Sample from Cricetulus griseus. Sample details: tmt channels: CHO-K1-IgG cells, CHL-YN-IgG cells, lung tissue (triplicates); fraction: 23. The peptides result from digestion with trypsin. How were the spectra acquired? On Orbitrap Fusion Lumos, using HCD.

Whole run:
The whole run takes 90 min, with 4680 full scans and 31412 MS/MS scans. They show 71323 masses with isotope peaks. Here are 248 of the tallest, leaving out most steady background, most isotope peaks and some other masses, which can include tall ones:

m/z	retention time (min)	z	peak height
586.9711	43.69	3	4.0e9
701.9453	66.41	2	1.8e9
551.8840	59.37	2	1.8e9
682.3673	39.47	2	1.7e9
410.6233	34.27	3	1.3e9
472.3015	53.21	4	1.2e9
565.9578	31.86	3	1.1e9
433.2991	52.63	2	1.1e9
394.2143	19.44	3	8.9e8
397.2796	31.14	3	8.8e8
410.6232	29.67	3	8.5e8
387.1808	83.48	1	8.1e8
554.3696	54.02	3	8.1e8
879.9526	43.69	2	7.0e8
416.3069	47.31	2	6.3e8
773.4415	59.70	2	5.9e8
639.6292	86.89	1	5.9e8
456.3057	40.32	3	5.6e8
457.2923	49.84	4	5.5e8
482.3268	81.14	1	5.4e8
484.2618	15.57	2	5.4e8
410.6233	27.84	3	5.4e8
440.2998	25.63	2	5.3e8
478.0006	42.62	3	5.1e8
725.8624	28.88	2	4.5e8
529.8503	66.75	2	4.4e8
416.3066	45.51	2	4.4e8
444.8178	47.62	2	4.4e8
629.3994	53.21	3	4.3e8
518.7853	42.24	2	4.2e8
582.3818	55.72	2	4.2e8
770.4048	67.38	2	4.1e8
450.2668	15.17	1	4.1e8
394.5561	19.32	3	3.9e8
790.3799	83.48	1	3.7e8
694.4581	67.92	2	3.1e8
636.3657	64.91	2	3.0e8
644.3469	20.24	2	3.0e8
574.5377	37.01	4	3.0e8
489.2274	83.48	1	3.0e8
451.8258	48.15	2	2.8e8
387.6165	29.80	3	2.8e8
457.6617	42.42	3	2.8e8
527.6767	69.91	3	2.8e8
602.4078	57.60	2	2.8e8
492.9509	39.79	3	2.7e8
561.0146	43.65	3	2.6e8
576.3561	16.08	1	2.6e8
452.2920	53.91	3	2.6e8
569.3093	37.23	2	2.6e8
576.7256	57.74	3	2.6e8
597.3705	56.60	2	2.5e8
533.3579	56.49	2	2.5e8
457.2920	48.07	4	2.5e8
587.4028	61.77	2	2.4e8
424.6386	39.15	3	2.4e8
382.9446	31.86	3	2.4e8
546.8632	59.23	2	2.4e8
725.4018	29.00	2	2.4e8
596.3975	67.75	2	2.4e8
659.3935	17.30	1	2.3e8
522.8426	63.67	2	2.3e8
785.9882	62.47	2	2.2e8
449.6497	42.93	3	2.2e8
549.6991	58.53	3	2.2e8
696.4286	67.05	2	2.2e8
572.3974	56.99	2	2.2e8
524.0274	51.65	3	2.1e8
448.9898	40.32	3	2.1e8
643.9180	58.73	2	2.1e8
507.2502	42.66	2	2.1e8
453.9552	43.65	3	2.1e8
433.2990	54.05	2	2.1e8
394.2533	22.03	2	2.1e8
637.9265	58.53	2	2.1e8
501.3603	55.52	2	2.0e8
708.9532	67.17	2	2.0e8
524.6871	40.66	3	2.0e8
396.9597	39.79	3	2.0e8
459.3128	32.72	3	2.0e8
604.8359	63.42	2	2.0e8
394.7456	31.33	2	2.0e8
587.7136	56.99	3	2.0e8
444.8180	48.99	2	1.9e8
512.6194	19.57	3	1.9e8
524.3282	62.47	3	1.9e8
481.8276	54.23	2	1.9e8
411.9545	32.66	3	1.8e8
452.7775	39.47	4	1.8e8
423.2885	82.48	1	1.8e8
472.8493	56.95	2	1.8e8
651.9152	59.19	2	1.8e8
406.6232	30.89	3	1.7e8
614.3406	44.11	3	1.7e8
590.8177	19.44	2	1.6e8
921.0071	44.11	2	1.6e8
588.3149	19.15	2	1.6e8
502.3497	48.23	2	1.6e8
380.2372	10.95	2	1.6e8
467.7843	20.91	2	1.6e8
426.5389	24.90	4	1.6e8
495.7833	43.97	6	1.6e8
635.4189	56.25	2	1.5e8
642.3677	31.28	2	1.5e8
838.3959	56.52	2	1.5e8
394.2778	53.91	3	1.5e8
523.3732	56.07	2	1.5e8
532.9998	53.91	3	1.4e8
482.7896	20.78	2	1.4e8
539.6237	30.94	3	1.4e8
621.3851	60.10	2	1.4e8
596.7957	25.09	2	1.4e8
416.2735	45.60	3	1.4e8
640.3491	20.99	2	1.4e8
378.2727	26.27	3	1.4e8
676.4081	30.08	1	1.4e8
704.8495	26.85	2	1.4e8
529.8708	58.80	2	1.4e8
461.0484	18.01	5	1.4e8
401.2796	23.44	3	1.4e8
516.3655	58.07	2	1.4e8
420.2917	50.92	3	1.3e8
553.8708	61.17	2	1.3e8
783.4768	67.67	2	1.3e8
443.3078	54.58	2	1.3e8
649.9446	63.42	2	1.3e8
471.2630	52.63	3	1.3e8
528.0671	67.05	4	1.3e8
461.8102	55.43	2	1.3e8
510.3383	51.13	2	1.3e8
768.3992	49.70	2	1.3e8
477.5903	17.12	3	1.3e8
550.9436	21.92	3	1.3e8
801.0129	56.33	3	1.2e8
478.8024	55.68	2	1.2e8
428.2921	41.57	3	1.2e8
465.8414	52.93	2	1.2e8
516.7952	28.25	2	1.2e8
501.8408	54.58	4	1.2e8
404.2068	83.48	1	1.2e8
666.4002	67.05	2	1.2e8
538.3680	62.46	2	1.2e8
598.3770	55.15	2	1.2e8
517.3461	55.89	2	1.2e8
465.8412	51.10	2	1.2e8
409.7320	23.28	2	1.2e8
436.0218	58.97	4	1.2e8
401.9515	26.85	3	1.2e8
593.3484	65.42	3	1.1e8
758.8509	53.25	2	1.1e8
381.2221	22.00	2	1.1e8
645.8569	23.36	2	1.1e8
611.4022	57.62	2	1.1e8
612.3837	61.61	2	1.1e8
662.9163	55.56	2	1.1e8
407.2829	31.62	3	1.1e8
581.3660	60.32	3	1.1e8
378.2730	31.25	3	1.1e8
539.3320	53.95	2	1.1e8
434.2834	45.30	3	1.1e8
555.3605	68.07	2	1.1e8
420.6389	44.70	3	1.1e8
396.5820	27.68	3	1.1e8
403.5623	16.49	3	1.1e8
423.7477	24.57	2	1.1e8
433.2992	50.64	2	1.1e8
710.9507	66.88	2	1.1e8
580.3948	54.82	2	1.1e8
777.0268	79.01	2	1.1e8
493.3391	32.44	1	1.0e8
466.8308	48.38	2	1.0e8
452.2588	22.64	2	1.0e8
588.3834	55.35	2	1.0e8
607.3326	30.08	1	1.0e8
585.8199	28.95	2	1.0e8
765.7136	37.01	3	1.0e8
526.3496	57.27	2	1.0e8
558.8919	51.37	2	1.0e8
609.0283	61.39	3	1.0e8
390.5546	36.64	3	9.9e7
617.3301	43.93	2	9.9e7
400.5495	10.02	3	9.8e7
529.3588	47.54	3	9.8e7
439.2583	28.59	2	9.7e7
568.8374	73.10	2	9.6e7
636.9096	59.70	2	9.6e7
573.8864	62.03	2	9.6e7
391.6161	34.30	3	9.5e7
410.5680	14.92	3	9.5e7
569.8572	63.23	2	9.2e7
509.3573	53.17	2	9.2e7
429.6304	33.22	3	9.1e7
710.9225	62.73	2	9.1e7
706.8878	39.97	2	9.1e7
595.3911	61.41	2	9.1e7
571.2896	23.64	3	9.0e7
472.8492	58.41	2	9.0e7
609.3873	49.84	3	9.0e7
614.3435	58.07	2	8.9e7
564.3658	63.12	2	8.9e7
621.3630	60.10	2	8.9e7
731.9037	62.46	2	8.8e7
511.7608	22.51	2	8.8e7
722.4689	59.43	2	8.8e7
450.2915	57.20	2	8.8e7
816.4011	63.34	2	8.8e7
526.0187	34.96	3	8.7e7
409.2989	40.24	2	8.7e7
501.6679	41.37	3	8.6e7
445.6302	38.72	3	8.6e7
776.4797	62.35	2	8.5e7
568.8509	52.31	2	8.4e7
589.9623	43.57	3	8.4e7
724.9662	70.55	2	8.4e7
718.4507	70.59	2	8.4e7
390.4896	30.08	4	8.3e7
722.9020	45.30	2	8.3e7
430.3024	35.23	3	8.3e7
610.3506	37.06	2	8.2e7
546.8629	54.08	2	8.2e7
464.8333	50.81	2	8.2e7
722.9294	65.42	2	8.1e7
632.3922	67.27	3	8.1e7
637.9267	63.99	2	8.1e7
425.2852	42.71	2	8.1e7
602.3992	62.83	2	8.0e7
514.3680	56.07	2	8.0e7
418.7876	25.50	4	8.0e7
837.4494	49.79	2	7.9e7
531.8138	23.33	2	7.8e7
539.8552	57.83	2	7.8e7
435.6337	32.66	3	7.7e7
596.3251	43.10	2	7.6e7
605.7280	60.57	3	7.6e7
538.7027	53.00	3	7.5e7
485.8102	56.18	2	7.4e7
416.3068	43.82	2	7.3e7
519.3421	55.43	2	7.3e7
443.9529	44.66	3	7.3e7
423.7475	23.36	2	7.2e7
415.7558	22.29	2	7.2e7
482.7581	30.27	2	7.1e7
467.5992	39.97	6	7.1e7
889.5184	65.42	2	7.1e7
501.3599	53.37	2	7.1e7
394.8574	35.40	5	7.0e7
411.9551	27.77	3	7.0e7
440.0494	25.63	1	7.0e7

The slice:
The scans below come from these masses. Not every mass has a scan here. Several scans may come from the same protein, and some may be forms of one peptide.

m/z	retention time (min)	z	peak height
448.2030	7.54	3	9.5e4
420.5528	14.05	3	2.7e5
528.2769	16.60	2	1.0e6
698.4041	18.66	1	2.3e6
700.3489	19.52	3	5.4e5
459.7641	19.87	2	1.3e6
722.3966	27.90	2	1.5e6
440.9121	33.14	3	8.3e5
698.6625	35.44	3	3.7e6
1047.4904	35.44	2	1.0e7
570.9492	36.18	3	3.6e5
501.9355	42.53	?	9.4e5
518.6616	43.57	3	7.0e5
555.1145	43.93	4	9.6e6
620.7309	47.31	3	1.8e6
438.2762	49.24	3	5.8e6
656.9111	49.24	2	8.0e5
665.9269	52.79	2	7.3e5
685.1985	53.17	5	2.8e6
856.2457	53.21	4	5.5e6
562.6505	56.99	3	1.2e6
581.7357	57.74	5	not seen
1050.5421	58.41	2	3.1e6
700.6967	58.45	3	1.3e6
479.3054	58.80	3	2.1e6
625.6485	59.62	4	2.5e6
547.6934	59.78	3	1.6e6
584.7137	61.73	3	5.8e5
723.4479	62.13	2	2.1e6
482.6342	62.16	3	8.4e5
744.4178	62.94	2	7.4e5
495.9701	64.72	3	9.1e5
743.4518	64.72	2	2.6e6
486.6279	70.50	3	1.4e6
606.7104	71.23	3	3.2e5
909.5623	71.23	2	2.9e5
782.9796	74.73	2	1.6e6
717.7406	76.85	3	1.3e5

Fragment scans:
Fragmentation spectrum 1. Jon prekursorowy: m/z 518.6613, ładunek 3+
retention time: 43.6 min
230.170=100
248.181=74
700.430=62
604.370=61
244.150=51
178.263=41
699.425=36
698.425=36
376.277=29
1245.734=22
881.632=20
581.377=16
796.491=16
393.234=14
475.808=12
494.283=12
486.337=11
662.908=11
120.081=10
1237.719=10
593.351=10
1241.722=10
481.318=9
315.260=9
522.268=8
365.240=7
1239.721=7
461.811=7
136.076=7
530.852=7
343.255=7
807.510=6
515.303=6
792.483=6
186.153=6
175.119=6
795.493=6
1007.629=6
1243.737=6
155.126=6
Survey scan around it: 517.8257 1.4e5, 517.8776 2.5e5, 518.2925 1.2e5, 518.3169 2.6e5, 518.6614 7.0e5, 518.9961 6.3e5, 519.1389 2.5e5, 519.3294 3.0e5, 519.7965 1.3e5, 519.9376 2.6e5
Assignment: [TMT6plex]-YTVK[TMT6plex]PMK[TMT6plex]
ID confidence: 99%
Other contenders: none in contention
From: Large ribosomal subunit protein uL2m (H671_1g1515, A0A061ILV1)
Explained peaks: 136.076: immonium Y | 230.170: cleaved tag | 365.240: a1 | 376.277: y1 | 393.234: b1 | 475.808: b4²⁺ | 481.318: y4²⁺ | 494.283: b2 | 530.852: y5²⁺ | 581.377: y6²⁺ | 593.351: b3 | 604.370: y3

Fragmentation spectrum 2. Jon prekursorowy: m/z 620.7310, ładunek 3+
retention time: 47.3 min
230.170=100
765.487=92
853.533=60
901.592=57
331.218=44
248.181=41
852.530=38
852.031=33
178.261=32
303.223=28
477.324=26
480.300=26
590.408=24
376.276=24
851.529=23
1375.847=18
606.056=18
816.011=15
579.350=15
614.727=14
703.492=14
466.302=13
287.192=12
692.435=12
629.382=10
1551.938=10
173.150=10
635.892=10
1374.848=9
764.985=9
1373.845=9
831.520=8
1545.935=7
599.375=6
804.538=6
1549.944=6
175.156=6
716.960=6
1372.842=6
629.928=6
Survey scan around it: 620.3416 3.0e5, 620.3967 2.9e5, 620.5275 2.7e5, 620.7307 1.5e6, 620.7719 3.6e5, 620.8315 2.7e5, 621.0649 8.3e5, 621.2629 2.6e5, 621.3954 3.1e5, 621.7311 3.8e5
Assignment: [TMT6plex]-TPSSK[TMT6plex]PTILTK[TMT6plex]
ID confidence: 99%
Other contenders: none in contention
From: RRP15-like protein (I79_000094, G3GRE9)
Explained peaks: 230.170: cleaved tag | 287.192: y3-NH3²⁺ | 303.223: a1 | 331.218: b1 | 376.276: y1 | 477.324: y2 | 480.300: b5²⁺ | 579.350: b7²⁺ | 590.408: y3 | 614.727: p-H2O³⁺ | 629.382: internal PSSK[TMT6plex] | 629.928: y7²⁺ | 635.892: b8²⁺ | 692.435: b9²⁺ | 703.492: y4 | 716.960: y9²⁺ | 765.487: y10²⁺ | 804.538: y5 | 901.592: y6

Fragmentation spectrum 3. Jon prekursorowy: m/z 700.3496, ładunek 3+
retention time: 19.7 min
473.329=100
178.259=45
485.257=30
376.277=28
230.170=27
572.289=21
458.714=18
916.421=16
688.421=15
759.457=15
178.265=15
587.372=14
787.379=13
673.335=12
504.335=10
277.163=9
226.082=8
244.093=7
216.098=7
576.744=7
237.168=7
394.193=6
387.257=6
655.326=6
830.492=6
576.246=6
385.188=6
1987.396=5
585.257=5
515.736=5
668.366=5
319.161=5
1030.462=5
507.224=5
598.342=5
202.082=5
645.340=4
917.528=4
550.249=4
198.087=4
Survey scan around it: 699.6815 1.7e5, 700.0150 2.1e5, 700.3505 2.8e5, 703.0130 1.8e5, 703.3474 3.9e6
Assignment: [TMT6plex]-GM[Oxidation]DSTNENSSAATNPK[TMT6plex] at M+1
ID confidence: 80%
Other contenders: none in contention
From: RRP15-like protein (I79_000094, G3GRE9), if the peptide is right
Explained peaks: 230.170: cleaved tag | 237.168: y2²⁺ | 376.277: y1 | 473.329: y2 | 485.257: b3-CH4SO | 572.289: b4-CH4SO | 587.372: y3 | 673.335: b5-CH4SO | 688.421: y4 | 759.457: y5 | 787.379: b6-CH4SO | 830.492: y6 | 916.421: b7-CH4SO | 917.528: y7 | 1030.462: b8-CH4SO

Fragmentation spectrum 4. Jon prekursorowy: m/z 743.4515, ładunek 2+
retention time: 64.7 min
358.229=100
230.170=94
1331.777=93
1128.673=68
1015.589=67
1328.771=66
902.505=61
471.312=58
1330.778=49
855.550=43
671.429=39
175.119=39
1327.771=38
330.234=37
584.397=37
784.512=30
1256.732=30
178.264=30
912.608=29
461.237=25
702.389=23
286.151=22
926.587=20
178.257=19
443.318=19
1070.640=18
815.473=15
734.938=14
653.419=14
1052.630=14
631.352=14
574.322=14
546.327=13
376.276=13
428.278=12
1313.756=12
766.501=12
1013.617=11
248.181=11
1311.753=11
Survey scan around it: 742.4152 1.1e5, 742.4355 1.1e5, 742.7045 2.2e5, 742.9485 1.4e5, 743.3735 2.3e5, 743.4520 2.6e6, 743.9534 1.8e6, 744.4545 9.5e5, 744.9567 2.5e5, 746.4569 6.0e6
Assignment: [TMT6plex]-QLLSLAASGLQR
ID confidence: 99%
Other contenders: none in contention
From: Nucleoporin p58/p45 (Nup58, G3H8R9)
Explained peaks: 175.119: y1 | 230.170: cleaved tag | 286.151: y2-NH3 | 330.234: a1 | 358.229: b1 | 443.318: a2 | 471.312: b2 | 584.397: b3 | 631.352: y6 | 653.419: b4-H2O | 671.429: b4 | 702.389: y7 | 734.938: p-NH3²⁺ | 766.501: b5-H2O | 784.512: b5 | 815.473: y8 | 855.550: b6 | 902.505: y9 | 926.587: b7 | 1013.617: b8 | 1015.589: y10 | 1052.630: b9-H2O | 1070.640: b9 | 1128.673: y11

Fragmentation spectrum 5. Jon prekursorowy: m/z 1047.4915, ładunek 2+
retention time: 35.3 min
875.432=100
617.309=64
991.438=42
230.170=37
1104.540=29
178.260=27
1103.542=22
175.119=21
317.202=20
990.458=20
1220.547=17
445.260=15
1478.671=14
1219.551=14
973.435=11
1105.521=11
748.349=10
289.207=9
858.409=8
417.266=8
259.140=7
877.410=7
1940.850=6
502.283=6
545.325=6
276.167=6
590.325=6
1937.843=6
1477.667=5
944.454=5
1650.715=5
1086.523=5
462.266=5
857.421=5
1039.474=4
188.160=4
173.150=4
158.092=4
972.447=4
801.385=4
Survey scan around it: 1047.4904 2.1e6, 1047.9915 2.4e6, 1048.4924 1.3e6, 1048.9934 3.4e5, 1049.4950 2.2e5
Assignment: [TMT6plex]-SQGDMQDLN[Deamidated]GNNQSVTR
ID confidence: 99%
Other contenders: none in contention
From: Signal transducer and activator of transcription (I79_011713, G3HLW9)
Explained peaks: 158.092: y1-NH3 | 175.119: y1 | 230.170: cleaved tag | 259.140: y2-NH3 | 276.167: y2 | 289.207: a1 | 317.202: b1 | 417.266: a2 | 445.260: b2 | 462.266: y4 | 502.283: b3 | 590.325: y5 | 617.309: b4 | 748.349: b5 | 801.385: y7-NH3 | 857.421: y8-H2O | 875.432: y8 | 972.447: y9-H2O | 990.458: y9 | 991.438: b7 | 1103.542: y10 | 1104.540: y10 isotope | 1219.551: b9 | 1220.547: b9 isotope | 1477.667: y13

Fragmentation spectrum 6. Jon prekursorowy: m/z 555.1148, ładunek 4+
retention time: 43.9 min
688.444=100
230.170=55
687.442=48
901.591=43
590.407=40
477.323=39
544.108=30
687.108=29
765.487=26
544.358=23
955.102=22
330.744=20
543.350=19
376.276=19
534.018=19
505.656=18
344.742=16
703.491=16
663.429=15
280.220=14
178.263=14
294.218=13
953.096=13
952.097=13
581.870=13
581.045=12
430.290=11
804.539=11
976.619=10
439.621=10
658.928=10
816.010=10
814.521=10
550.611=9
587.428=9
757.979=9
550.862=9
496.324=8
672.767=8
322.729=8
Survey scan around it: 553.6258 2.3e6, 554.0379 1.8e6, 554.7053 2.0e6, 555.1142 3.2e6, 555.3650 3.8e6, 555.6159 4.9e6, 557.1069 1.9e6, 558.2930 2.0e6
Compared with scan 2, this peptide measures about 357.26 Da heavier. Recurring here: scan 2's y1, y2, y3, y4, y5, y6 and y10²⁺. Moved by the same mass, divided by the ion's charge: scan 2's b5²⁺ to 658.928 (b6²⁺ here), b7²⁺ to 757.979 (b8²⁺ here), b8²⁺ to 814.521 (b9²⁺ here).
Assignment: [TMT6plex]-K[TMT6plex]TPSSK[TMT6plex]PTILTK[TMT6plex]
ID confidence: 99%
Other contenders: none in contention
From: RRP15-like protein (I79_000094, G3GRE9)
Explained peaks: 230.170: cleaved tag | 294.218: b1²⁺ | 344.742: b2²⁺ | 376.276: y1 | 439.621: b6³⁺ | 477.323: y2 | 505.656: b8³⁺ | 543.350: b9³⁺ | 550.611: p-H2O⁴⁺ | 550.862: p-NH3⁴⁺ | 581.045: b10³⁺ | 587.428: b1 | 590.407: y3 | 658.928: b6²⁺ | 703.491: y4 | 757.979: b8²⁺ | 765.487: y10²⁺ | 804.539: y5 | 814.521: b9²⁺ | 816.010: y11²⁺ | 901.591: y6

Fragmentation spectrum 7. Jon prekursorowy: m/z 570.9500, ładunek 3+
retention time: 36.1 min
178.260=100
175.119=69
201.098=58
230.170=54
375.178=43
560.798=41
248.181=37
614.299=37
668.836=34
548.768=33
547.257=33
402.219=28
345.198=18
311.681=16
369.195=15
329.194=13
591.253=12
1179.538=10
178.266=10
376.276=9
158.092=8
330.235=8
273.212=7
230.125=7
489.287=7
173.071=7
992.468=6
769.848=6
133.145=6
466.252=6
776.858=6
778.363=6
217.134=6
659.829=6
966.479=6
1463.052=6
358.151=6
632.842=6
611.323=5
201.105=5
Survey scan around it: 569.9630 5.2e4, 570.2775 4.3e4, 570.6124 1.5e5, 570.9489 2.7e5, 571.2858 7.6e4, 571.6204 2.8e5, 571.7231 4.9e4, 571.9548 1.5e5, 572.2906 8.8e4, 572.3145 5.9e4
Assignment: [TMT6plex]-GDPDPFDDRHPGR at M+1
ID confidence: 90%
Other contenders: none in contention
From: DDB1- and CUL4-associated factor 1 (I79_006606, G3H8A6)
Explained peaks: 158.092: y1-NH3 | 175.119: y1 | 230.170: cleaved tag | 311.681: y5²⁺ | 329.194: y3 | 369.195: y6²⁺ | 402.219: b2 | 466.252: y4 | 548.768: y9²⁺ | 614.299: b4

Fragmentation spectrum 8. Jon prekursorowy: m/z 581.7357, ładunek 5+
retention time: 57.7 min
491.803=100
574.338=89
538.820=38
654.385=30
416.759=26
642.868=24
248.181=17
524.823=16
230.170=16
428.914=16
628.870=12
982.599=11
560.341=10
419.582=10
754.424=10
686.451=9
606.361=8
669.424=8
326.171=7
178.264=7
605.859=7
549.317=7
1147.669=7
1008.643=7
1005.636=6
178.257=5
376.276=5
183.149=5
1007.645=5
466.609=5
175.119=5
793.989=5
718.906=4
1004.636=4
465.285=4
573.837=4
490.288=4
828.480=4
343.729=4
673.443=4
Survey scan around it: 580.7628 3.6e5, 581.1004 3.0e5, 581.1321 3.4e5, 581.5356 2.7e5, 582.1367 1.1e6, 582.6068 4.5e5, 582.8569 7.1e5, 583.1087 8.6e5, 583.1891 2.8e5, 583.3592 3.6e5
Assignment: [TMT6plex]-MK[TMT6plex]NPFAHLAEPLDPAQPGK[TMT6plex]R
ID confidence: 99%
Other contenders: none in contention
From: Cytoplasmic aconitate hydratase (Aco1, A0A3L7I3N2)
Explained peaks: 175.119: y1 | 230.170: cleaved tag | 326.171: internal PLD | 343.729: y4²⁺ | 416.759: b3²⁺ | 428.914: b7³⁺ | 465.285: b4²⁺ | 466.609: b8³⁺ | 490.288: b9³⁺ | 491.803: y7²⁺ | 538.820: b5²⁺ | 549.317: y8²⁺ | 574.338: b6²⁺ | 605.859: y9²⁺ | 606.361: y9²⁺ isotope | 642.868: b7²⁺ | 654.385: y10²⁺ | 669.424: y4-NH3 | 686.451: y4 | 718.906: y11²⁺ | 754.424: y12²⁺ | 982.599: y7 | 1147.669: b6

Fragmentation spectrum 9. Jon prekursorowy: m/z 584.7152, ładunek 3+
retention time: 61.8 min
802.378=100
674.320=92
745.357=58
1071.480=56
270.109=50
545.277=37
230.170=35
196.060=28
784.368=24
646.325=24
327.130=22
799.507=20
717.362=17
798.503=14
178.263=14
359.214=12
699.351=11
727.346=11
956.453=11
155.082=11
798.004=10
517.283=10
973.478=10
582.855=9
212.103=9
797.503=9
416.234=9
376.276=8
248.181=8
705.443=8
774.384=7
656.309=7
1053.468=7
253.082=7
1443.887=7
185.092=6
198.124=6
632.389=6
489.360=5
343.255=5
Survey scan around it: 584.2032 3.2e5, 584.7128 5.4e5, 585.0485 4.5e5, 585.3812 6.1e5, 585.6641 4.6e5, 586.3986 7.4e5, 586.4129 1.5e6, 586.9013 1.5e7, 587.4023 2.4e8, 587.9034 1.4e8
Assignment: [TMT6plex]-ISK[TMT6plex]FTEVLK[TMT6plex]
ID confidence: 90%
Other contenders: none in contention
From: Large ribosomal subunit protein uL13 (Rpl13a, A0A8C2MHF1)
Explained peaks: 230.170: cleaved tag | 343.255: b1 | 376.276: y1 | 489.360: y2 | 582.855: b6²⁺ | 632.389: b7²⁺ | 705.443: y8²⁺

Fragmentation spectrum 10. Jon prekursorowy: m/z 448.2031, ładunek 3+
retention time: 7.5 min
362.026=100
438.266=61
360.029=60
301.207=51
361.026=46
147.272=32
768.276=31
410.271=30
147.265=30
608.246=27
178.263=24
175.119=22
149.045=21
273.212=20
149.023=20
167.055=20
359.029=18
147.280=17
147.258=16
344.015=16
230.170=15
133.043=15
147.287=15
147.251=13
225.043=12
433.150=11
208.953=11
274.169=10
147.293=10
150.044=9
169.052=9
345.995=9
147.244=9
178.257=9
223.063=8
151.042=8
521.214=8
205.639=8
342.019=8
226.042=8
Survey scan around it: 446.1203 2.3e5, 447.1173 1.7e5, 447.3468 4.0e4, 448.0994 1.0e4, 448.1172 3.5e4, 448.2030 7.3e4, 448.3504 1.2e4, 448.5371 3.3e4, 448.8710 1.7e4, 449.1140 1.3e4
Assignment: [TMT6plex]-AHHC[Carbamidomethyl]SAC[Carbamidomethyl]DR
ID confidence: 99%
Other contenders: none in contention
From: Palmitoyltransferase (Zdhhc20, A0A8C2M959)
Explained peaks: 133.043: immonium C(cam) | 175.119: y1 | 230.170: cleaved tag | 273.212: a1 | 301.207: b1 | 410.271: a2 | 433.150: y3-NH3 | 438.266: b2 | 521.214: y4 | 608.246: y5 | 768.276: y6

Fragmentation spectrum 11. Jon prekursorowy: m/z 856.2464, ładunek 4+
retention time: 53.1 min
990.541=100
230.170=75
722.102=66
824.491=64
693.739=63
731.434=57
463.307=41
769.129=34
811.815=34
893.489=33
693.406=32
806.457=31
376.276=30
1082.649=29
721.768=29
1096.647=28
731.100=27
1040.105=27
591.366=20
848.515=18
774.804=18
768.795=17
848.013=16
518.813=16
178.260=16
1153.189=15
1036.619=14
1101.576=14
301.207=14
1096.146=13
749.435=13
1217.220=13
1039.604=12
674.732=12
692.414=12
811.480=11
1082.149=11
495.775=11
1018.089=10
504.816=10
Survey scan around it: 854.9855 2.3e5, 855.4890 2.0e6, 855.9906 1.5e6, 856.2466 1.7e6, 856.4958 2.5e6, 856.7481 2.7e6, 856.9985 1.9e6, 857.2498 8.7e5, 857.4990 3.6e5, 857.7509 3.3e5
Assignment: [TMT6plex]-AYGASK[TMT6plex]PFGK[TMT6plex]PAGTGLLQPSGGTQSK[TMT6plex]
ID confidence: 99%
Other contenders: none in contention
From: Replication protein A subunit (Rpa1, A0A8C2LNG9)
Explained peaks: 230.170: cleaved tag | 301.207: b1 | 376.276: y1 | 463.307: y2 | 495.775: y8²⁺ | 518.813: b6²⁺ | 591.366: y3 | 692.414: y4 | 693.406: b15³⁺ | 693.739: b15³⁺ isotope | 731.100: b16³⁺ | 731.434: b16³⁺ isotope | 749.435: y5 | 768.795: b17³⁺ | 769.129: b17³⁺ isotope | 806.457: y6 | 811.480: b18³⁺ | 848.013: b10²⁺ | 848.515: b10²⁺ isotope | 893.489: y7 | 990.541: y8 | 1036.619: b6 | 1039.604: b15²⁺ | 1040.105: b15²⁺ isotope | 1096.146: b16²⁺ | 1096.647: b16²⁺ isotope | 1101.576: y9-NH3

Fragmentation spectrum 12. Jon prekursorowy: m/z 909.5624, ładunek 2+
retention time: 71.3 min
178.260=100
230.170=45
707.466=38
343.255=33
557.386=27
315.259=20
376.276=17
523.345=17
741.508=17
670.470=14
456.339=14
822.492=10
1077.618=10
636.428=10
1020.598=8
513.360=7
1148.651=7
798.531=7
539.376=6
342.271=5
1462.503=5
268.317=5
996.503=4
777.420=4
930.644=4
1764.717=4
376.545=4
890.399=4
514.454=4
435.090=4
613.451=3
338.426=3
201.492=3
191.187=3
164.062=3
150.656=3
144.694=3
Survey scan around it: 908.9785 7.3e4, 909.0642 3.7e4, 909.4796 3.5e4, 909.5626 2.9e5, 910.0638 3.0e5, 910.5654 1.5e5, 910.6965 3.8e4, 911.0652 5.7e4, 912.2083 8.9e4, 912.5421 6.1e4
Assignment: [TMT6plex]-IITLAGPTDAIFK[TMT6plex]
ID confidence: 99%
Other contenders: none in contention
From: Poly(RC)-binding protein 2 isoform X1 (Pcbp2, A0A9J7GRG9) (or a close relative)
Explained peaks: 230.170: cleaved tag | 315.259: a1 | 343.255: b1 | 376.276: y1 | 456.339: b2 | 523.345: y2 | 539.376: b3-H2O | 557.386: b3 | 636.428: y3 | 670.470: b4 | 707.466: y4 | 741.508: b5 | 798.531: b6 | 822.492: y5 | 1020.598: y7 | 1077.618: y8 | 1148.651: y9

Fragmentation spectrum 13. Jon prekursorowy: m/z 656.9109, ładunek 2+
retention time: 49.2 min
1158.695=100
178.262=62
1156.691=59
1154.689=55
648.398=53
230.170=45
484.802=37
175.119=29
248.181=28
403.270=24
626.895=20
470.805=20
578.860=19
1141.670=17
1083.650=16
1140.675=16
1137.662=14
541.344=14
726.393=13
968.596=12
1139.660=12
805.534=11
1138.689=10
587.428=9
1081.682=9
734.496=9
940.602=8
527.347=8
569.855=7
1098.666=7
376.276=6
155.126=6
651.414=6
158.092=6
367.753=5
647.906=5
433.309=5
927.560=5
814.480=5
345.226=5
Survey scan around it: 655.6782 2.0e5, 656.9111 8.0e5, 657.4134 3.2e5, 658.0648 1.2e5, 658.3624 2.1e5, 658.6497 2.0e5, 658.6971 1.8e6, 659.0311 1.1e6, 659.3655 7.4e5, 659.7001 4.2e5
Assignment: [TMT6plex]-K[TMT6plex]FAYLGR
ID confidence: 99%
Other contenders: none in contention
From: Large ribosomal subunit protein uL13 (Rpl13a, A0A8C2MHF1)
Explained peaks: 158.092: y1-NH3 | 175.119: y1 | 230.170: cleaved tag | 345.226: y3 | 484.802: b4²⁺ | 541.344: b5²⁺ | 569.855: b6²⁺ | 587.428: b1 | 647.906: p-H2O²⁺ | 648.398: p-NH3²⁺ | 726.393: y6 | 734.496: b2 | 805.534: b3 | 940.602: a4 | 968.596: b4 | 1081.682: b5

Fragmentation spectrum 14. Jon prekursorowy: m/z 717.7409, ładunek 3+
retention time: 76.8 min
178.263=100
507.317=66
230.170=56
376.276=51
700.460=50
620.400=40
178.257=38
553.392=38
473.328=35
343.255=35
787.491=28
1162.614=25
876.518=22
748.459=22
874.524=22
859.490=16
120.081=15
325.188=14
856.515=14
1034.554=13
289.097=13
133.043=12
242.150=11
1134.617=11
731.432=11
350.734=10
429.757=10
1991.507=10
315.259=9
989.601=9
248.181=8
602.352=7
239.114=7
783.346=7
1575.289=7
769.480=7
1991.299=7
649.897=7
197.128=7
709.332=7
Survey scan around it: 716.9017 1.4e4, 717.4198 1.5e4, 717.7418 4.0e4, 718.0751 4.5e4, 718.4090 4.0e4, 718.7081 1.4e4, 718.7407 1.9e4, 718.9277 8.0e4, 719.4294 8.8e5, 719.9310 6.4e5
Assignment: [TMT6plex]-LPLFSSC[Carbamidomethyl]QIQQLMK[TMT6plex]
ID confidence: 99%
Other contenders: none in contention
From: DDB1- and CUL4-associated factor 1 (I79_006606, G3H8A6)
Explained peaks: 120.081: immonium F | 133.043: immonium C(cam) | 230.170: cleaved tag | 242.150: internal QI | 289.097: internal C[Carbamidomethyl]Q | 315.259: a1 | 343.255: b1 | 376.276: y1 | 507.317: y2 | 553.392: b3 | 620.400: y3 | 700.460: b4 | 731.432: y4-NH3 | 748.459: y4 | 769.480: b5-H2O | 787.491: b5 | 856.515: b6-H2O | 859.490: y5-NH3 | 874.524: b6 | 876.518: y5 | 989.601: y6 | 1034.554: b7 | 1134.617: a8 | 1162.614: b8

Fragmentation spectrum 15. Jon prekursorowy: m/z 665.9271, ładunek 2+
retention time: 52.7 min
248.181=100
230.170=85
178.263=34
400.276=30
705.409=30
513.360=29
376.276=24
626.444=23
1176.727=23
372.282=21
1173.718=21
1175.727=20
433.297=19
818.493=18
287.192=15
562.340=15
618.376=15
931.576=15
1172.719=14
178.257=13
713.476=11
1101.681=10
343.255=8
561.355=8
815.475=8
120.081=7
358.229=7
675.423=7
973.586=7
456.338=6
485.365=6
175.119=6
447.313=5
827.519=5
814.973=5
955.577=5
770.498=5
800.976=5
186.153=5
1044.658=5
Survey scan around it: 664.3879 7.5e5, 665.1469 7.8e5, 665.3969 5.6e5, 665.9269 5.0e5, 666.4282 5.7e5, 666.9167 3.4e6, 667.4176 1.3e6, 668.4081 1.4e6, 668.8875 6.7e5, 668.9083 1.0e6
Assignment: [TMT6plex]-GILLSGGQK[TMT6plex]
ID confidence: 99%
Other contenders: none in contention
From: ATP-binding cassette sub-family B member 10, mitochondrial (H671_3g8794, A0A061IEI8)
Explained peaks: 230.170: cleaved tag | 287.192: b1 | 372.282: a2 | 376.276: y1 | 400.276: b2 | 485.365: a3 | 513.360: b3 | 561.355: y3 | 618.376: y4 | 626.444: b4 | 705.409: y5 | 713.476: b5 | 770.498: b6 | 818.493: y6 | 827.519: b7 | 931.576: y7 | 955.577: b8 | 1044.658: y8

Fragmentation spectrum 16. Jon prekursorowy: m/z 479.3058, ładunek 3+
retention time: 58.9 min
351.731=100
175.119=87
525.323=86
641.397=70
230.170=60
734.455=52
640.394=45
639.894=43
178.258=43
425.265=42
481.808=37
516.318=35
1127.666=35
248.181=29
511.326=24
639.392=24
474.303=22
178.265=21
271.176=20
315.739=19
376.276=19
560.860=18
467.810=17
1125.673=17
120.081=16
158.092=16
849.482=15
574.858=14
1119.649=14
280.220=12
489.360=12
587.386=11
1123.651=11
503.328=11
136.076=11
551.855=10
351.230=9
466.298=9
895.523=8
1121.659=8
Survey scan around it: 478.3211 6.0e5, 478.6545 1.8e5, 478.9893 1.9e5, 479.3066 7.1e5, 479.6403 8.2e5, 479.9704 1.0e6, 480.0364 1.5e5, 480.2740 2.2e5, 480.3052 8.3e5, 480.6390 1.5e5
Assignment: [TMT6plex]-K[TMT6plex]DFISVLR
ID confidence: 99%
Other contenders: none in contention
From: RRP15-like protein (I79_000094, G3GRE9)
Explained peaks: 120.081: immonium F | 158.092: y1-NH3 | 175.119: y1 | 230.170: cleaved tag | 271.176: y2-NH3 | 351.731: b2²⁺ | 425.265: b3²⁺ | 474.303: y4 | 481.808: b4²⁺ | 516.318: b5-H2O²⁺ | 525.323: b5²⁺ | 574.858: b6²⁺ | 587.386: y5 | 734.455: y6 | 849.482: y7

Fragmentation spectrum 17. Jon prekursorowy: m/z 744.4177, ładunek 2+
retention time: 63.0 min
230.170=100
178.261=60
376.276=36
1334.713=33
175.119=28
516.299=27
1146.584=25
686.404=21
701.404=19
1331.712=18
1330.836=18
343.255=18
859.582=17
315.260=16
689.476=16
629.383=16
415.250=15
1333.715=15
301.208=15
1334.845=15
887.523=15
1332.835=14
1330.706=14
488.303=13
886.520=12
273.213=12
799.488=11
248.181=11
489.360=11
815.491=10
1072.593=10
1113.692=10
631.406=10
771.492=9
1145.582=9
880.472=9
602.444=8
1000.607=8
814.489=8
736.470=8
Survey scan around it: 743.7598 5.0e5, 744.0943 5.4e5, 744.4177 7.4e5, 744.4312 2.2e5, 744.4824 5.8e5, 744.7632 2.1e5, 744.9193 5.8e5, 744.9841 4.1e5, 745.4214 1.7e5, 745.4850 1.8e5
Assignment: [TMT6plex]-ITQEIQELER
ID confidence: 90%
Other contenders: none in contention
From: snRNA-activating protein complex subunit 4 (Snapc4, A0A9J7G7L0)
Explained peaks: 175.119: y1 | 230.170: cleaved tag | 315.260: a1 | 343.255: b1 | 701.404: b4 | 814.489: b5 | 1145.582: y9
Apparently also in the isolation window: [TMT6plex]-ANTIGISLIK[TMT6plex], charge 2, m/z 744.48; its peaks: 376.276: y1 | 415.250: b2 | 489.360: y2 | 516.299: b3 | 602.444: y3 | 629.383: b4 | 686.404: b5 | 689.476: y4 | 799.488: b6 | 859.582: y6 | 886.520: b7

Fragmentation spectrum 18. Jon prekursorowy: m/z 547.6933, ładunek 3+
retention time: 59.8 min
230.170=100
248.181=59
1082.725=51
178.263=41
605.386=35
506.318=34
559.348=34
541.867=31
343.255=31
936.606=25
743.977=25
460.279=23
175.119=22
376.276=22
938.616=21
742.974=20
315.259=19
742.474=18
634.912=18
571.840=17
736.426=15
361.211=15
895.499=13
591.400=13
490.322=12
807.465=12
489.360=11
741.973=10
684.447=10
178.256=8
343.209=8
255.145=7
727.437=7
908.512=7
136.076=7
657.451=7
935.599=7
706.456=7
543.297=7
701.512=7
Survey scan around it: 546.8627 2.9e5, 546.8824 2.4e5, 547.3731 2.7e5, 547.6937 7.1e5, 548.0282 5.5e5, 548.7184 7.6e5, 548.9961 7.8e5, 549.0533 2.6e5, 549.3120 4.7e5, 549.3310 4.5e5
Assignment: [TMT6plex]-MVVPAALK[TMT6plex]VVR
ID confidence: 99%
Other contenders: none in contention
From: Large ribosomal subunit protein uL13 (Rpl13a, A0A8C2MHF1)
Explained peaks: 175.119: y1 | 230.170: cleaved tag | 361.211: b1 | 460.279: b2 | 541.867: y8²⁺ | 559.348: b3 | 591.400: y9²⁺ | 634.912: b8²⁺ | 684.447: b9²⁺ | 727.437: b5 | 1082.725: y8

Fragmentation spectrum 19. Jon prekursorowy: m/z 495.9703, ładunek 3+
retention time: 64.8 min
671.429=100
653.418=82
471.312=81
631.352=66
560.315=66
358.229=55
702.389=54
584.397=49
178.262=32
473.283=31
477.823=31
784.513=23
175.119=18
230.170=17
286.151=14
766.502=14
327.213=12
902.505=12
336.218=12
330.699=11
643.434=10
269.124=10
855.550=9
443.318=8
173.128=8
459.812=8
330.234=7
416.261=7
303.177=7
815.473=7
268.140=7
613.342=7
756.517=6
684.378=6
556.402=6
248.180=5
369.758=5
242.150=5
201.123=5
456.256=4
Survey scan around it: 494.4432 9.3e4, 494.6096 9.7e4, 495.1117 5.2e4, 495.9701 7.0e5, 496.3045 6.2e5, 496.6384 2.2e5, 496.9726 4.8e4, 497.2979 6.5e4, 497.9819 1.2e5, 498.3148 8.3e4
The same neutral mass as scan 4, at another charge and at about the same time. Recurring here: scan 4's b4, b5, b6, y1, y6, y7, y8 and y9.
Assignment: [TMT6plex]-QLLSLAASGLQR
ID confidence: 99%
Other contenders: none in contention
From: Nucleoporin p58/p45 (Nup58, G3H8R9)
Explained peaks: 173.128: internal LS-CO | 175.119: y1 | 201.123: internal LS | 230.170: cleaved tag | 242.150: internal LQ | 286.151: y2-NH3 | 303.177: y2 | 330.234: a1 | 358.229: b1 | 416.261: y3 | 443.318: a2 | 456.256: y4-NH3 | 471.312: b2 | 473.283: y4 | 556.402: a3 | 560.315: y5 | 584.397: b3 | 613.342: y6-H2O | 631.352: y6 | 643.434: a4 | 653.418: b4-H2O | 671.429: b4 | 684.378: y7-H2O | 702.389: y7 | 756.517: a5 | 766.502: b5-H2O | 784.513: b5 | 815.473: y8 | 855.550: b6 | 902.505: y9

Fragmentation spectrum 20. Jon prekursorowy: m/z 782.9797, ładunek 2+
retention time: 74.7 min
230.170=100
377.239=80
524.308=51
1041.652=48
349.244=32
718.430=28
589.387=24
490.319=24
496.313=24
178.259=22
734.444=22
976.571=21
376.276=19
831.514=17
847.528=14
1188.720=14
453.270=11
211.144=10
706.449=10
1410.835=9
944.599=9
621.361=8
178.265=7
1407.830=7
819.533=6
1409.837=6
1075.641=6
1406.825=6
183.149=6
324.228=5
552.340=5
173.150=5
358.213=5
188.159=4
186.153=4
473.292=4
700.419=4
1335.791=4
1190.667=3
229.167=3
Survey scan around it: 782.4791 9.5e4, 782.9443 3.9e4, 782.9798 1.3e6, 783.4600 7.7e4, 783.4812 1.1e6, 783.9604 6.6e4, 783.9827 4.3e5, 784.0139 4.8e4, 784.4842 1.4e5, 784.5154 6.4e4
Assignment: [TMT6plex]-FFPLIEVNK[TMT6plex]
ID confidence: 99%
Other contenders: none in contention
From: Replication protein A subunit (Rpa1, A0A8C2LNG9)
Explained peaks: 183.149: internal PL-CO | 211.144: internal PL | 230.170: cleaved tag | 324.228: internal PLI | 349.244: a1 | 358.213: internal FPL | 376.276: y1 | 377.239: b1 | 453.270: internal PLIE | 473.292: y2-NH3 | 490.319: y2 | 496.313: a2 | 524.308: b2 | 552.340: internal PLIEV | 589.387: y3 | 621.361: b3 | 700.419: y4-H2O | 706.449: a4 | 718.430: y4 | 734.444: b4 | 819.533: a5 | 831.514: y5 | 847.528: b5 | 944.599: y6 | 976.571: b6 | 1041.652: y7 | 1075.641: b7 | 1188.720: y8

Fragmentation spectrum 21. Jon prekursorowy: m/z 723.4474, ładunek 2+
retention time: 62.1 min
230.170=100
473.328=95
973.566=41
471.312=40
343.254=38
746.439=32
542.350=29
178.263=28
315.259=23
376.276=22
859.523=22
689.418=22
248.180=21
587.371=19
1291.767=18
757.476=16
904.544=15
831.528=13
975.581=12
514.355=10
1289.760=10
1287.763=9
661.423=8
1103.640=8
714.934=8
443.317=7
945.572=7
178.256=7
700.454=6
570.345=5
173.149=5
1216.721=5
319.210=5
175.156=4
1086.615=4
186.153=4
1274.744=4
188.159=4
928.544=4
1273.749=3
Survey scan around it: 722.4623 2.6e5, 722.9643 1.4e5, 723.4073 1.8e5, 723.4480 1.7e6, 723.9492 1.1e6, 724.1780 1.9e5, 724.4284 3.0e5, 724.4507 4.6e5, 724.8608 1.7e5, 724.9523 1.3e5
Assignment: [TMT6plex]-LQAFGLNPK[TMT6plex]
ID confidence: 99%
Other contenders: none in contention
From: Cyclin-dependent kinase 4 inhibitor D (H671_4g12650, A0A061I3W9)
Explained peaks: 230.170: cleaved tag | 315.259: a1 | 343.254: b1 | 376.276: y1 | 443.317: a2 | 471.312: b2 | 473.328: y2 | 514.355: a3 | 542.350: b3 | 570.345: y3-NH3 | 587.371: y3 | 661.423: a4 | 689.418: b4 | 700.454: y4 | 714.934: p-NH3²⁺ | 746.439: b5 | 757.476: y5 | 831.528: a6 | 859.523: b6 | 904.544: y6 | 945.572: a7 | 973.566: b7 | 975.581: y7 | 1086.615: y8-NH3 | 1103.640: y8

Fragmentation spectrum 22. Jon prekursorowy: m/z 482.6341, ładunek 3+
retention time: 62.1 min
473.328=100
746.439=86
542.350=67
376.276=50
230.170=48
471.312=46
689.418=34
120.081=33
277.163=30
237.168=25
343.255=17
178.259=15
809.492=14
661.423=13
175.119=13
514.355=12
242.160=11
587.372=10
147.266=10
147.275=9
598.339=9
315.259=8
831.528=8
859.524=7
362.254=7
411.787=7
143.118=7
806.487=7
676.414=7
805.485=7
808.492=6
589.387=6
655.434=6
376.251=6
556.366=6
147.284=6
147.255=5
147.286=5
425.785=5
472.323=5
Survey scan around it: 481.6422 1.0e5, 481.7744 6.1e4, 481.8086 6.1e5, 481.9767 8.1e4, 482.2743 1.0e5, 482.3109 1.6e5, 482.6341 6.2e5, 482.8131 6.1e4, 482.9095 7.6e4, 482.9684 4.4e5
The same neutral mass as scan 21, at another charge and at about the same time. The peaks in common include scan 21's b2, b3, b4, b5, b6, y1, y2 and y3.
Assignment: [TMT6plex]-LQAFGLNPK[TMT6plex]
ID confidence: 99%
Other contenders: none in contention
From: Cyclin-dependent kinase 4 inhibitor D (H671_4g12650, A0A061I3W9)
Explained peaks: 120.081: immonium F | 230.170: cleaved tag | 237.168: y2²⁺ | 315.259: a1 | 343.255: b1 | 376.276: y1 | 471.312: b2 | 473.328: y2 | 514.355: a3 | 542.350: b3 | 587.372: y3 | 661.423: a4 | 689.418: b4 | 746.439: b5 | 831.528: a6 | 859.524: b6

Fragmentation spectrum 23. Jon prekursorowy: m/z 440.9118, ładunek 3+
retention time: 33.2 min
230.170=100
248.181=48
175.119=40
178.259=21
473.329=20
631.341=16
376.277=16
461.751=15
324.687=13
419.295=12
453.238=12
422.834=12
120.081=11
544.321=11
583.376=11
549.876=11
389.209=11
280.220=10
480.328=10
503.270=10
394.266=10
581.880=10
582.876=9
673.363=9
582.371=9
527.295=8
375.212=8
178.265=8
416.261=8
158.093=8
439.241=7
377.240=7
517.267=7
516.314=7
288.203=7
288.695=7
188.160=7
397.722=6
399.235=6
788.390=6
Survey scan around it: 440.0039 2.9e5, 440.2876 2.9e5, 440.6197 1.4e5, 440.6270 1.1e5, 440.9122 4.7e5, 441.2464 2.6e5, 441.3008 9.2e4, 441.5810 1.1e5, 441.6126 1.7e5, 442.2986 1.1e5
Assignment: [TMT6plex]-FRDEQQLR
ID confidence: 99%
Other contenders: none in contention
From: ADP-ribosylation factor-like protein 6-interacting protein 4 (H671_4g11593, A0A061I9H6)
Explained peaks: 120.081: immonium F | 158.093: y1-NH3 | 175.119: y1 | 230.170: cleaved tag | 288.203: y2 | 324.687: b3²⁺ | 377.240: b1 | 389.209: b4²⁺ | 399.235: y3-NH3 | 416.261: y3 | 453.238: b5²⁺ | 516.314: b2-NH3 | 517.267: b6²⁺ | 527.295: y4-NH3 | 544.321: y4 | 631.341: b3-NH3 | 673.363: y5 | 788.390: y6

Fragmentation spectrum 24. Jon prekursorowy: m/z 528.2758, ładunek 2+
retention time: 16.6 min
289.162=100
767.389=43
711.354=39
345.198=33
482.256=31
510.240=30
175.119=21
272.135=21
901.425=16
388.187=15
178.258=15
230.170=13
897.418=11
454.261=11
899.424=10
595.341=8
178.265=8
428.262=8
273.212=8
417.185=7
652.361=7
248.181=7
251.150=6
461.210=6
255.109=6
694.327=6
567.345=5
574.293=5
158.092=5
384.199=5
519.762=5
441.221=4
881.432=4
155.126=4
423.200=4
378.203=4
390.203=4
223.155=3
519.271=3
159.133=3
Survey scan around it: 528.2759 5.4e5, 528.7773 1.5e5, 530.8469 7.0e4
Assignment: [TMT6plex]-DHLGDNR
ID confidence: 99%
Other contenders: none in contention
From: Glutamate-rich WD repeat-containing protein 1 (Grwd1, A0A3L7HI24)
Explained peaks: 158.092: y1-NH3 | 175.119: y1 | 223.155: internal HL-CO | 230.170: cleaved tag | 251.150: internal HL | 272.135: y2-NH3 | 289.162: y2 | 345.198: b1 | 384.199: b5²⁺ | 423.200: internal HLGD | 441.221: b6²⁺ | 454.261: a2 | 461.210: y4 | 482.256: b2 | 519.271: p-H2O²⁺ | 519.762: p-NH3²⁺ | 567.345: a3 | 574.293: y5 | 595.341: b3 | 652.361: b4 | 694.327: y6-NH3 | 711.354: y6 | 767.389: b5 | 881.432: b6

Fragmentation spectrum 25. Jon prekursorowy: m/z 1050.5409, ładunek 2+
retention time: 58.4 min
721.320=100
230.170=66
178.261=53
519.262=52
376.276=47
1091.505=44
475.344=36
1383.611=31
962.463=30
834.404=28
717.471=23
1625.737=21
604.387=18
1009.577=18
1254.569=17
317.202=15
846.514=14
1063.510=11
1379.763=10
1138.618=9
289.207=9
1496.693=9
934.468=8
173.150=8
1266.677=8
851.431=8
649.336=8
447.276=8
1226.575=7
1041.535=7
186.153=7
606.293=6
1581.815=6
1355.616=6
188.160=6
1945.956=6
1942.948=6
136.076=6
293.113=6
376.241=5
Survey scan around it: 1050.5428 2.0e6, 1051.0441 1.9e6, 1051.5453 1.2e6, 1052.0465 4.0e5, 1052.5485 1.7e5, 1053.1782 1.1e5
Assignment: [TMT6plex]-SSDSDLQEYELEVK[TMT6plex]
ID confidence: 99%
Other contenders: none in contention
From: Fibronectin type III domain-containing protein 3B (Fndc3b, A0A8C2MAR2)
Explained peaks: 136.076: immonium Y | 230.170: cleaved tag | 289.207: a1 | 293.113: internal EY | 317.202: b1 | 376.241: a2 | 376.276: y1 | 475.344: y2 | 519.262: b3 | 604.387: y3 | 606.293: b4 | 717.471: y4 | 721.320: b5 | 834.404: b6 | 846.514: y5 | 934.468: a7 | 962.463: b7 | 1009.577: y6 | 1041.535: p-H2O²⁺ | 1063.510: a8 | 1091.505: b8 | 1138.618: y7 | 1226.575: a9 | 1254.569: b9 | 1266.677: y8 | 1355.616: a10 | 1379.763: y9 | 1383.611: b10 | 1496.693: b11 | 1581.815: y11 | 1625.737: b12

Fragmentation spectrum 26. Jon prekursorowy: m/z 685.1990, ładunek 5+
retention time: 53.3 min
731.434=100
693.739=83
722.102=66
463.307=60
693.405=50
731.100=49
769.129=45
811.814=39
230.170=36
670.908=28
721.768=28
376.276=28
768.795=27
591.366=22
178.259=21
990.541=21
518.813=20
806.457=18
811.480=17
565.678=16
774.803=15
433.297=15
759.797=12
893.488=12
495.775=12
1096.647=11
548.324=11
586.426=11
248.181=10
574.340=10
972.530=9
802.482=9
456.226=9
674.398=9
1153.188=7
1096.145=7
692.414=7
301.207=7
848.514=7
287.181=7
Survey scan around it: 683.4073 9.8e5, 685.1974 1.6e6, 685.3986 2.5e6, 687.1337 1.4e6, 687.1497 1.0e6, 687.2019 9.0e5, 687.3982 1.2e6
The same neutral mass as scan 11, in a different charge state and at about the same time. Recurring here: that scan's y1, y2, y3, y4, y6, y7, y8 and y8²⁺.
Assignment: [TMT6plex]-AYGASK[TMT6plex]PFGK[TMT6plex]PAGTGLLQPSGGTQSK[TMT6plex]
ID confidence: 99%
Other contenders: none in contention
From: Replication protein A subunit (Rpa1, A0A8C2LNG9)
Explained peaks: 230.170: cleaved tag | 287.181: y3-H2O²⁺ | 301.207: b1 | 376.276: y1 | 463.307: y2 | 495.775: y8²⁺ | 518.813: b6²⁺ | 565.678: b10³⁺ | 574.340: y3-NH3 | 591.366: y3 | 674.398: b14³⁺ | 692.414: y4 | 693.405: b15³⁺ | 693.739: b15³⁺ isotope | 731.100: b16³⁺ | 731.434: b16³⁺ isotope | 768.795: b17³⁺ | 769.129: b17³⁺ isotope | 806.457: y6 | 811.480: b18³⁺ | 811.814: b18³⁺ isotope | 893.488: y7 | 972.530: y8-H2O | 990.541: y8 | 1096.145: b16²⁺ | 1096.647: b16²⁺ isotope

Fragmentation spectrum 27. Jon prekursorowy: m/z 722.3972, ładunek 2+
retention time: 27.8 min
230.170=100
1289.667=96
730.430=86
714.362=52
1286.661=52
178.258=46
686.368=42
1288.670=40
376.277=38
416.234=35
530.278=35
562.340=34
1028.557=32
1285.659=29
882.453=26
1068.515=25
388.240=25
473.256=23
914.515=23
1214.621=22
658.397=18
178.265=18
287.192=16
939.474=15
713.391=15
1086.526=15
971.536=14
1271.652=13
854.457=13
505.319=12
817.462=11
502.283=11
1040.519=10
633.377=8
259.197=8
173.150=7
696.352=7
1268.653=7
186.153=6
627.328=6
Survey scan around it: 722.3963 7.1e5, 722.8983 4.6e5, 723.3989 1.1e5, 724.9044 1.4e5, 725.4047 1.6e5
Assignment: [TMT6plex]-GEGGPSPAGEK[TMT6plex]
ID confidence: 99%
Other contenders: none in contention
From: ITPR interacting domain containing 2 (Itprid2, A0A8C2LJF0)
Explained peaks: 230.170: cleaved tag | 259.197: a1 | 287.192: b1 | 376.277: y1 | 388.240: a2 | 416.234: b2 | 473.256: b3 | 502.283: a4 | 505.319: y2 | 530.278: b4 | 562.340: y3 | 627.328: b5 | 633.377: y4 | 686.368: a6 | 696.352: b6-H2O | 713.391: p-H2O²⁺ | 714.362: b6 | 730.430: y5 | 817.462: y6 | 854.457: a8 | 882.453: b8 | 914.515: y7 | 939.474: b9 | 971.536: y8 | 1028.557: y9 | 1040.519: a10 | 1068.515: b10

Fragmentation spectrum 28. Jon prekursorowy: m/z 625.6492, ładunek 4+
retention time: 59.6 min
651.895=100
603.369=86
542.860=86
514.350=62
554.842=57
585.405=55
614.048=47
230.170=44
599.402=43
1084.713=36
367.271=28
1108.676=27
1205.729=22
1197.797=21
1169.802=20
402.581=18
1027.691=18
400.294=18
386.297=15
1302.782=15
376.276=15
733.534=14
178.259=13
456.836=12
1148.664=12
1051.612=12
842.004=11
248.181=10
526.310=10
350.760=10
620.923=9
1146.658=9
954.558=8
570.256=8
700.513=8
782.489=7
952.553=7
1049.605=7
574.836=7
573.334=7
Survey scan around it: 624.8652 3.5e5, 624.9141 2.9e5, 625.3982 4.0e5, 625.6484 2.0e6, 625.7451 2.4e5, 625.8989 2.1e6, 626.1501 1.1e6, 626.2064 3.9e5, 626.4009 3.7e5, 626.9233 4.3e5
Assignment: [TMT6plex]-LK[TMT6plex]VLDGIPPPYDK[TMT6plex]K[TMT6plex]
ID confidence: 99%
Other contenders: none in contention
From: Large ribosomal subunit protein uL13 (Rpl13a, A0A8C2MHF1)
Explained peaks: 230.170: cleaved tag | 350.760: b2²⁺ | 367.271: y2²⁺ | 376.276: y1 | 400.294: b3²⁺ | 402.581: y6³⁺ | 456.836: b4²⁺ | 514.350: b5²⁺ | 542.860: b6²⁺ | 554.842: y5²⁺ | 570.256: internal PPPYD | 599.402: b7²⁺ | 603.369: y6²⁺ | 651.895: y7²⁺ | 700.513: b2 | 733.534: y2 | 842.004: y11-H2O²⁺ | 1027.691: b5 | 1084.713: b6 | 1108.676: y5 | 1169.802: a7 | 1197.797: b7 | 1205.729: y6 | 1302.782: y7

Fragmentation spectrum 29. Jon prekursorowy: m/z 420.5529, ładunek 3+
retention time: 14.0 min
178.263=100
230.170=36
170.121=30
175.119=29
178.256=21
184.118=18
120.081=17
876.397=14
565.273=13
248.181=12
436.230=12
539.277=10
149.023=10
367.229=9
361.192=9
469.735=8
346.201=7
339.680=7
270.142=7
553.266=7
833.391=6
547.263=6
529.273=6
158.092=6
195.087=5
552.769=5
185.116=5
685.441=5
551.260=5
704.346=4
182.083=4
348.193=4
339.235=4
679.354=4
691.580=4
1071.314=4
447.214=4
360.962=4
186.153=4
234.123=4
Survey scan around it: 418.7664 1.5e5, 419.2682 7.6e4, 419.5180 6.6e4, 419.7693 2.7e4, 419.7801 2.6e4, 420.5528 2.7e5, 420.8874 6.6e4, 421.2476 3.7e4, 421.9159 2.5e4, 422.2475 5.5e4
Assignment: [TMT6plex]-HGDRENFR
ID confidence: 99%
Other contenders: none in contention
From: DDB1- and CUL4-associated factor 1 (I79_006606, G3H8A6)
Explained peaks: 120.081: immonium F | 158.092: y1-NH3 | 175.119: y1 | 184.118: b1²⁺ | 230.170: cleaved tag | 270.142: b3²⁺ | 339.235: a1 | 339.680: b4-NH3²⁺ | 348.193: b4²⁺ | 361.192: y5²⁺ | 367.229: b1 | 436.230: y3 | 447.214: y7²⁺ | 469.735: b6²⁺ | 539.277: b3 | 547.263: y4-H2O | 565.273: y4 | 704.346: y5-NH3 | 876.397: y7-NH3

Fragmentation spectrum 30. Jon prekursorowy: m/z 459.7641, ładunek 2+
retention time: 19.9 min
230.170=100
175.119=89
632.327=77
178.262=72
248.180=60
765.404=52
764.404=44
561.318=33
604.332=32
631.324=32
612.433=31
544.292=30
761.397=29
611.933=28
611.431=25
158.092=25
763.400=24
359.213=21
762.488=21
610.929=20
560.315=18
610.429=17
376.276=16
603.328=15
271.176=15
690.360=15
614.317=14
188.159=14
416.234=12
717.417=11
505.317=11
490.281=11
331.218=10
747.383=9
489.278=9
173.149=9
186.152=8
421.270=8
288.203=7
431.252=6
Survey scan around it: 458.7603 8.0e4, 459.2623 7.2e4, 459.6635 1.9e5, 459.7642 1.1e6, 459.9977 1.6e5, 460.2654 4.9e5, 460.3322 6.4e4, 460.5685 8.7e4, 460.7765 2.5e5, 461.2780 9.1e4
Assignment: [TMT6plex]-EAGGSIR
ID confidence: 70%
Other contenders: none in contention
From: RRP15-like protein (I79_000094, G3GRE9), if the peptide is right
Explained peaks: 158.092: y1-NH3 | 175.119: y1 | 230.170: cleaved tag | 271.176: y2-NH3 | 288.203: y2 | 331.218: a1 | 359.213: b1 | 489.278: y5 | 544.292: b4 | 560.315: y6 | 603.328: a5 | 631.324: b5

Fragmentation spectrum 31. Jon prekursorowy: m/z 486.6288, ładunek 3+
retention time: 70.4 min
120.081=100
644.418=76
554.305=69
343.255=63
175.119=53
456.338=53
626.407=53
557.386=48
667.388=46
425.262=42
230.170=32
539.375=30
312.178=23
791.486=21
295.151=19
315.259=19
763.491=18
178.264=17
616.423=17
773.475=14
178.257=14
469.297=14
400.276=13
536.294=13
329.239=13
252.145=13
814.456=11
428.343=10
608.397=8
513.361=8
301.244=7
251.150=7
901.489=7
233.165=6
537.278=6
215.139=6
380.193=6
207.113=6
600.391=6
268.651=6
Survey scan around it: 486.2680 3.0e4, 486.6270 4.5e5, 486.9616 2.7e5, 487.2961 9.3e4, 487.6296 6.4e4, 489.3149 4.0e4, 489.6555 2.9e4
Assignment: [TMT6plex]-LITSFLELHR
ID confidence: 99%
Other contenders: none in contention
From: Essential for reactive oxygen species protein (I79_002440, G3GXF0)
Explained peaks: 120.081: immonium F | 175.119: y1 | 215.139: internal IT | 230.170: cleaved tag | 251.150: internal LH | 268.651: y4-H2O²⁺ | 295.151: y2-NH3 | 312.178: y2 | 315.259: a1 | 343.255: b1 | 380.193: internal ELH | 425.262: y3 | 428.343: a2 | 456.338: b2 | 536.294: y4-H2O | 537.278: y4-NH3 | 539.375: b3-H2O | 554.305: y4 | 557.386: b3 | 616.423: a4 | 626.407: b4-H2O | 644.418: b4 | 667.388: y5 | 763.491: a5 | 773.475: b5-H2O | 791.486: b5 | 814.456: y6 | 901.489: y7

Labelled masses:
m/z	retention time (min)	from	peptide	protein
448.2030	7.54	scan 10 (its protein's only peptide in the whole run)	[TMT6plex]-AHHC[Carbamidomethyl]SAC[Carbamidomethyl]DR	Zdhhc20 (rests on one peptide)
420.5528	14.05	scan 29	[TMT6plex]-HGDRENFR	DDB1- and CUL4-associated factor 1 (G3H8A6)
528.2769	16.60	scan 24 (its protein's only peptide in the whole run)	[TMT6plex]-DHLGDNR	Grwd1 (rests on one peptide)
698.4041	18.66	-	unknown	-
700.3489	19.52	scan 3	[TMT6plex]-GM[Oxidation]DSTNENSSAATNPK[TMT6plex] at M+1 (uncertain)	RRP15-like protein (G3GRE9), if the peptide is right
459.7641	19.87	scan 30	[TMT6plex]-EAGGSIR (uncertain)	RRP15-like protein (G3GRE9), if the peptide is right
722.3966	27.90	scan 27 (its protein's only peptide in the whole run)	[TMT6plex]-GEGGPSPAGEK[TMT6plex]	Itprid2 (rests on one peptide)
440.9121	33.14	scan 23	[TMT6plex]-FRDEQQLR	ADP-ribosylation factor-like protein 6-interacting protein 4 (A0A061I9H6)
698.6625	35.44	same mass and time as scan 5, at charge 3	[TMT6plex]-SQGDMQDLN[Deamidated]GNNQSVTR	Signal transducer and activator of transcription (G3HLW9)
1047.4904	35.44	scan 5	[TMT6plex]-SQGDMQDLN[Deamidated]GNNQSVTR	Signal transducer and activator of transcription (G3HLW9)
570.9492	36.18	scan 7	[TMT6plex]-GDPDPFDDRHPGR at M+1	DDB1- and CUL4-associated factor 1 (G3H8A6)
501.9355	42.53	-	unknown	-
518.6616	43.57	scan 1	[TMT6plex]-YTVK[TMT6plex]PMK[TMT6plex]	Large ribosomal subunit protein uL2m (A0A061ILV1)
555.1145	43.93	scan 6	[TMT6plex]-K[TMT6plex]TPSSK[TMT6plex]PTILTK[TMT6plex]	RRP15-like protein (G3GRE9)
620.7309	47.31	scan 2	[TMT6plex]-TPSSK[TMT6plex]PTILTK[TMT6plex]	RRP15-like protein (G3GRE9)
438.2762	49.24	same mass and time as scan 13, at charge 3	[TMT6plex]-K[TMT6plex]FAYLGR	Rpl13a
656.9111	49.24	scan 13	[TMT6plex]-K[TMT6plex]FAYLGR	Rpl13a
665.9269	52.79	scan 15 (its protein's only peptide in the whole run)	[TMT6plex]-GILLSGGQK[TMT6plex]	ATP-binding cassette sub-family B member 10, mitochondrial (A0A061IEI8) (rests on one peptide)
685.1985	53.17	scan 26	[TMT6plex]-AYGASK[TMT6plex]PFGK[TMT6plex]PAGTGLLQPSGGTQSK[TMT6plex]	Rpa1
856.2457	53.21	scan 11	[TMT6plex]-AYGASK[TMT6plex]PFGK[TMT6plex]PAGTGLLQPSGGTQSK[TMT6plex]	Rpa1
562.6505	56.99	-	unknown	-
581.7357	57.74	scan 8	[TMT6plex]-MK[TMT6plex]NPFAHLAEPLDPAQPGK[TMT6plex]R	Aco1
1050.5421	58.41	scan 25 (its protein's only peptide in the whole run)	[TMT6plex]-SSDSDLQEYELEVK[TMT6plex]	Fndc3b (rests on one peptide)
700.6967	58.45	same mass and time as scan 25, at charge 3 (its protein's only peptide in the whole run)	[TMT6plex]-SSDSDLQEYELEVK[TMT6plex]	Fndc3b (rests on one peptide)
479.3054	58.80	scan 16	[TMT6plex]-K[TMT6plex]DFISVLR	RRP15-like protein (G3GRE9)
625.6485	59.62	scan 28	[TMT6plex]-LK[TMT6plex]VLDGIPPPYDK[TMT6plex]K[TMT6plex]	Rpl13a
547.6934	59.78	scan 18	[TMT6plex]-MVVPAALK[TMT6plex]VVR	Rpl13a
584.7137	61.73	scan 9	[TMT6plex]-ISK[TMT6plex]FTEVLK[TMT6plex]	Rpl13a
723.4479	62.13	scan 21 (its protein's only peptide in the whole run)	[TMT6plex]-LQAFGLNPK[TMT6plex]	Cyclin-dependent kinase 4 inhibitor D (A0A061I3W9) (rests on one peptide)
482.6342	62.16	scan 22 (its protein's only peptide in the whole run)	[TMT6plex]-LQAFGLNPK[TMT6plex]	Cyclin-dependent kinase 4 inhibitor D (A0A061I3W9) (rests on one peptide)
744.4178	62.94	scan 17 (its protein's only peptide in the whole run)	[TMT6plex]-ITQEIQELER	Snapc4 (rests on one peptide)
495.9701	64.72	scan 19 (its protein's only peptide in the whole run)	[TMT6plex]-QLLSLAASGLQR	Nup58 (rests on one peptide)
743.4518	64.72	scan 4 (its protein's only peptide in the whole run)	[TMT6plex]-QLLSLAASGLQR	Nup58 (rests on one peptide)
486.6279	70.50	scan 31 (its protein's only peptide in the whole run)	[TMT6plex]-LITSFLELHR	Essential for reactive oxygen species protein (G3GXF0) (rests on one peptide)
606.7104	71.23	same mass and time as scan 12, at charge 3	[TMT6plex]-IITLAGPTDAIFK[TMT6plex]	Pcbp2 (or a close relative)
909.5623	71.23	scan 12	[TMT6plex]-IITLAGPTDAIFK[TMT6plex]	Pcbp2 (or a close relative)
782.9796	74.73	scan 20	[TMT6plex]-FFPLIEVNK[TMT6plex]	Rpa1
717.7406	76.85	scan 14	[TMT6plex]-LPLFSSC[Carbamidomethyl]QIQQLMK[TMT6plex]	DDB1- and CUL4-associated factor 1 (G3H8A6)

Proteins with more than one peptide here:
- Scans 2, 6 and 16: 3 peptides of RRP15-like protein (I79_000094, G3GRE9). These scans cover residues 205-216 and 310-317 of its 380 residues. Scans 3 and 30 may belong here too.
- Scans 7, 14 and 29: 3 peptides of DDB1- and CUL4-associated factor 1 (I79_006606, G3H8A6). These scans cover residues 52-64, 270-277 and 776-789 of its 1529 residues.
- Scans 9, 13, 18 and 28: 4 peptides of Large ribosomal subunit protein uL13 (Rpl13a, A0A8C2MHF1). These scans cover residues 107-120, 123-133, 139-145 and 194-202 of its 208 residues.
- Scans 11, 20 and 26: 2 peptides of Replication protein A subunit (Rpa1, A0A8C2LNG9). These scans cover residues 163-188 and 250-258 of its 619 residues.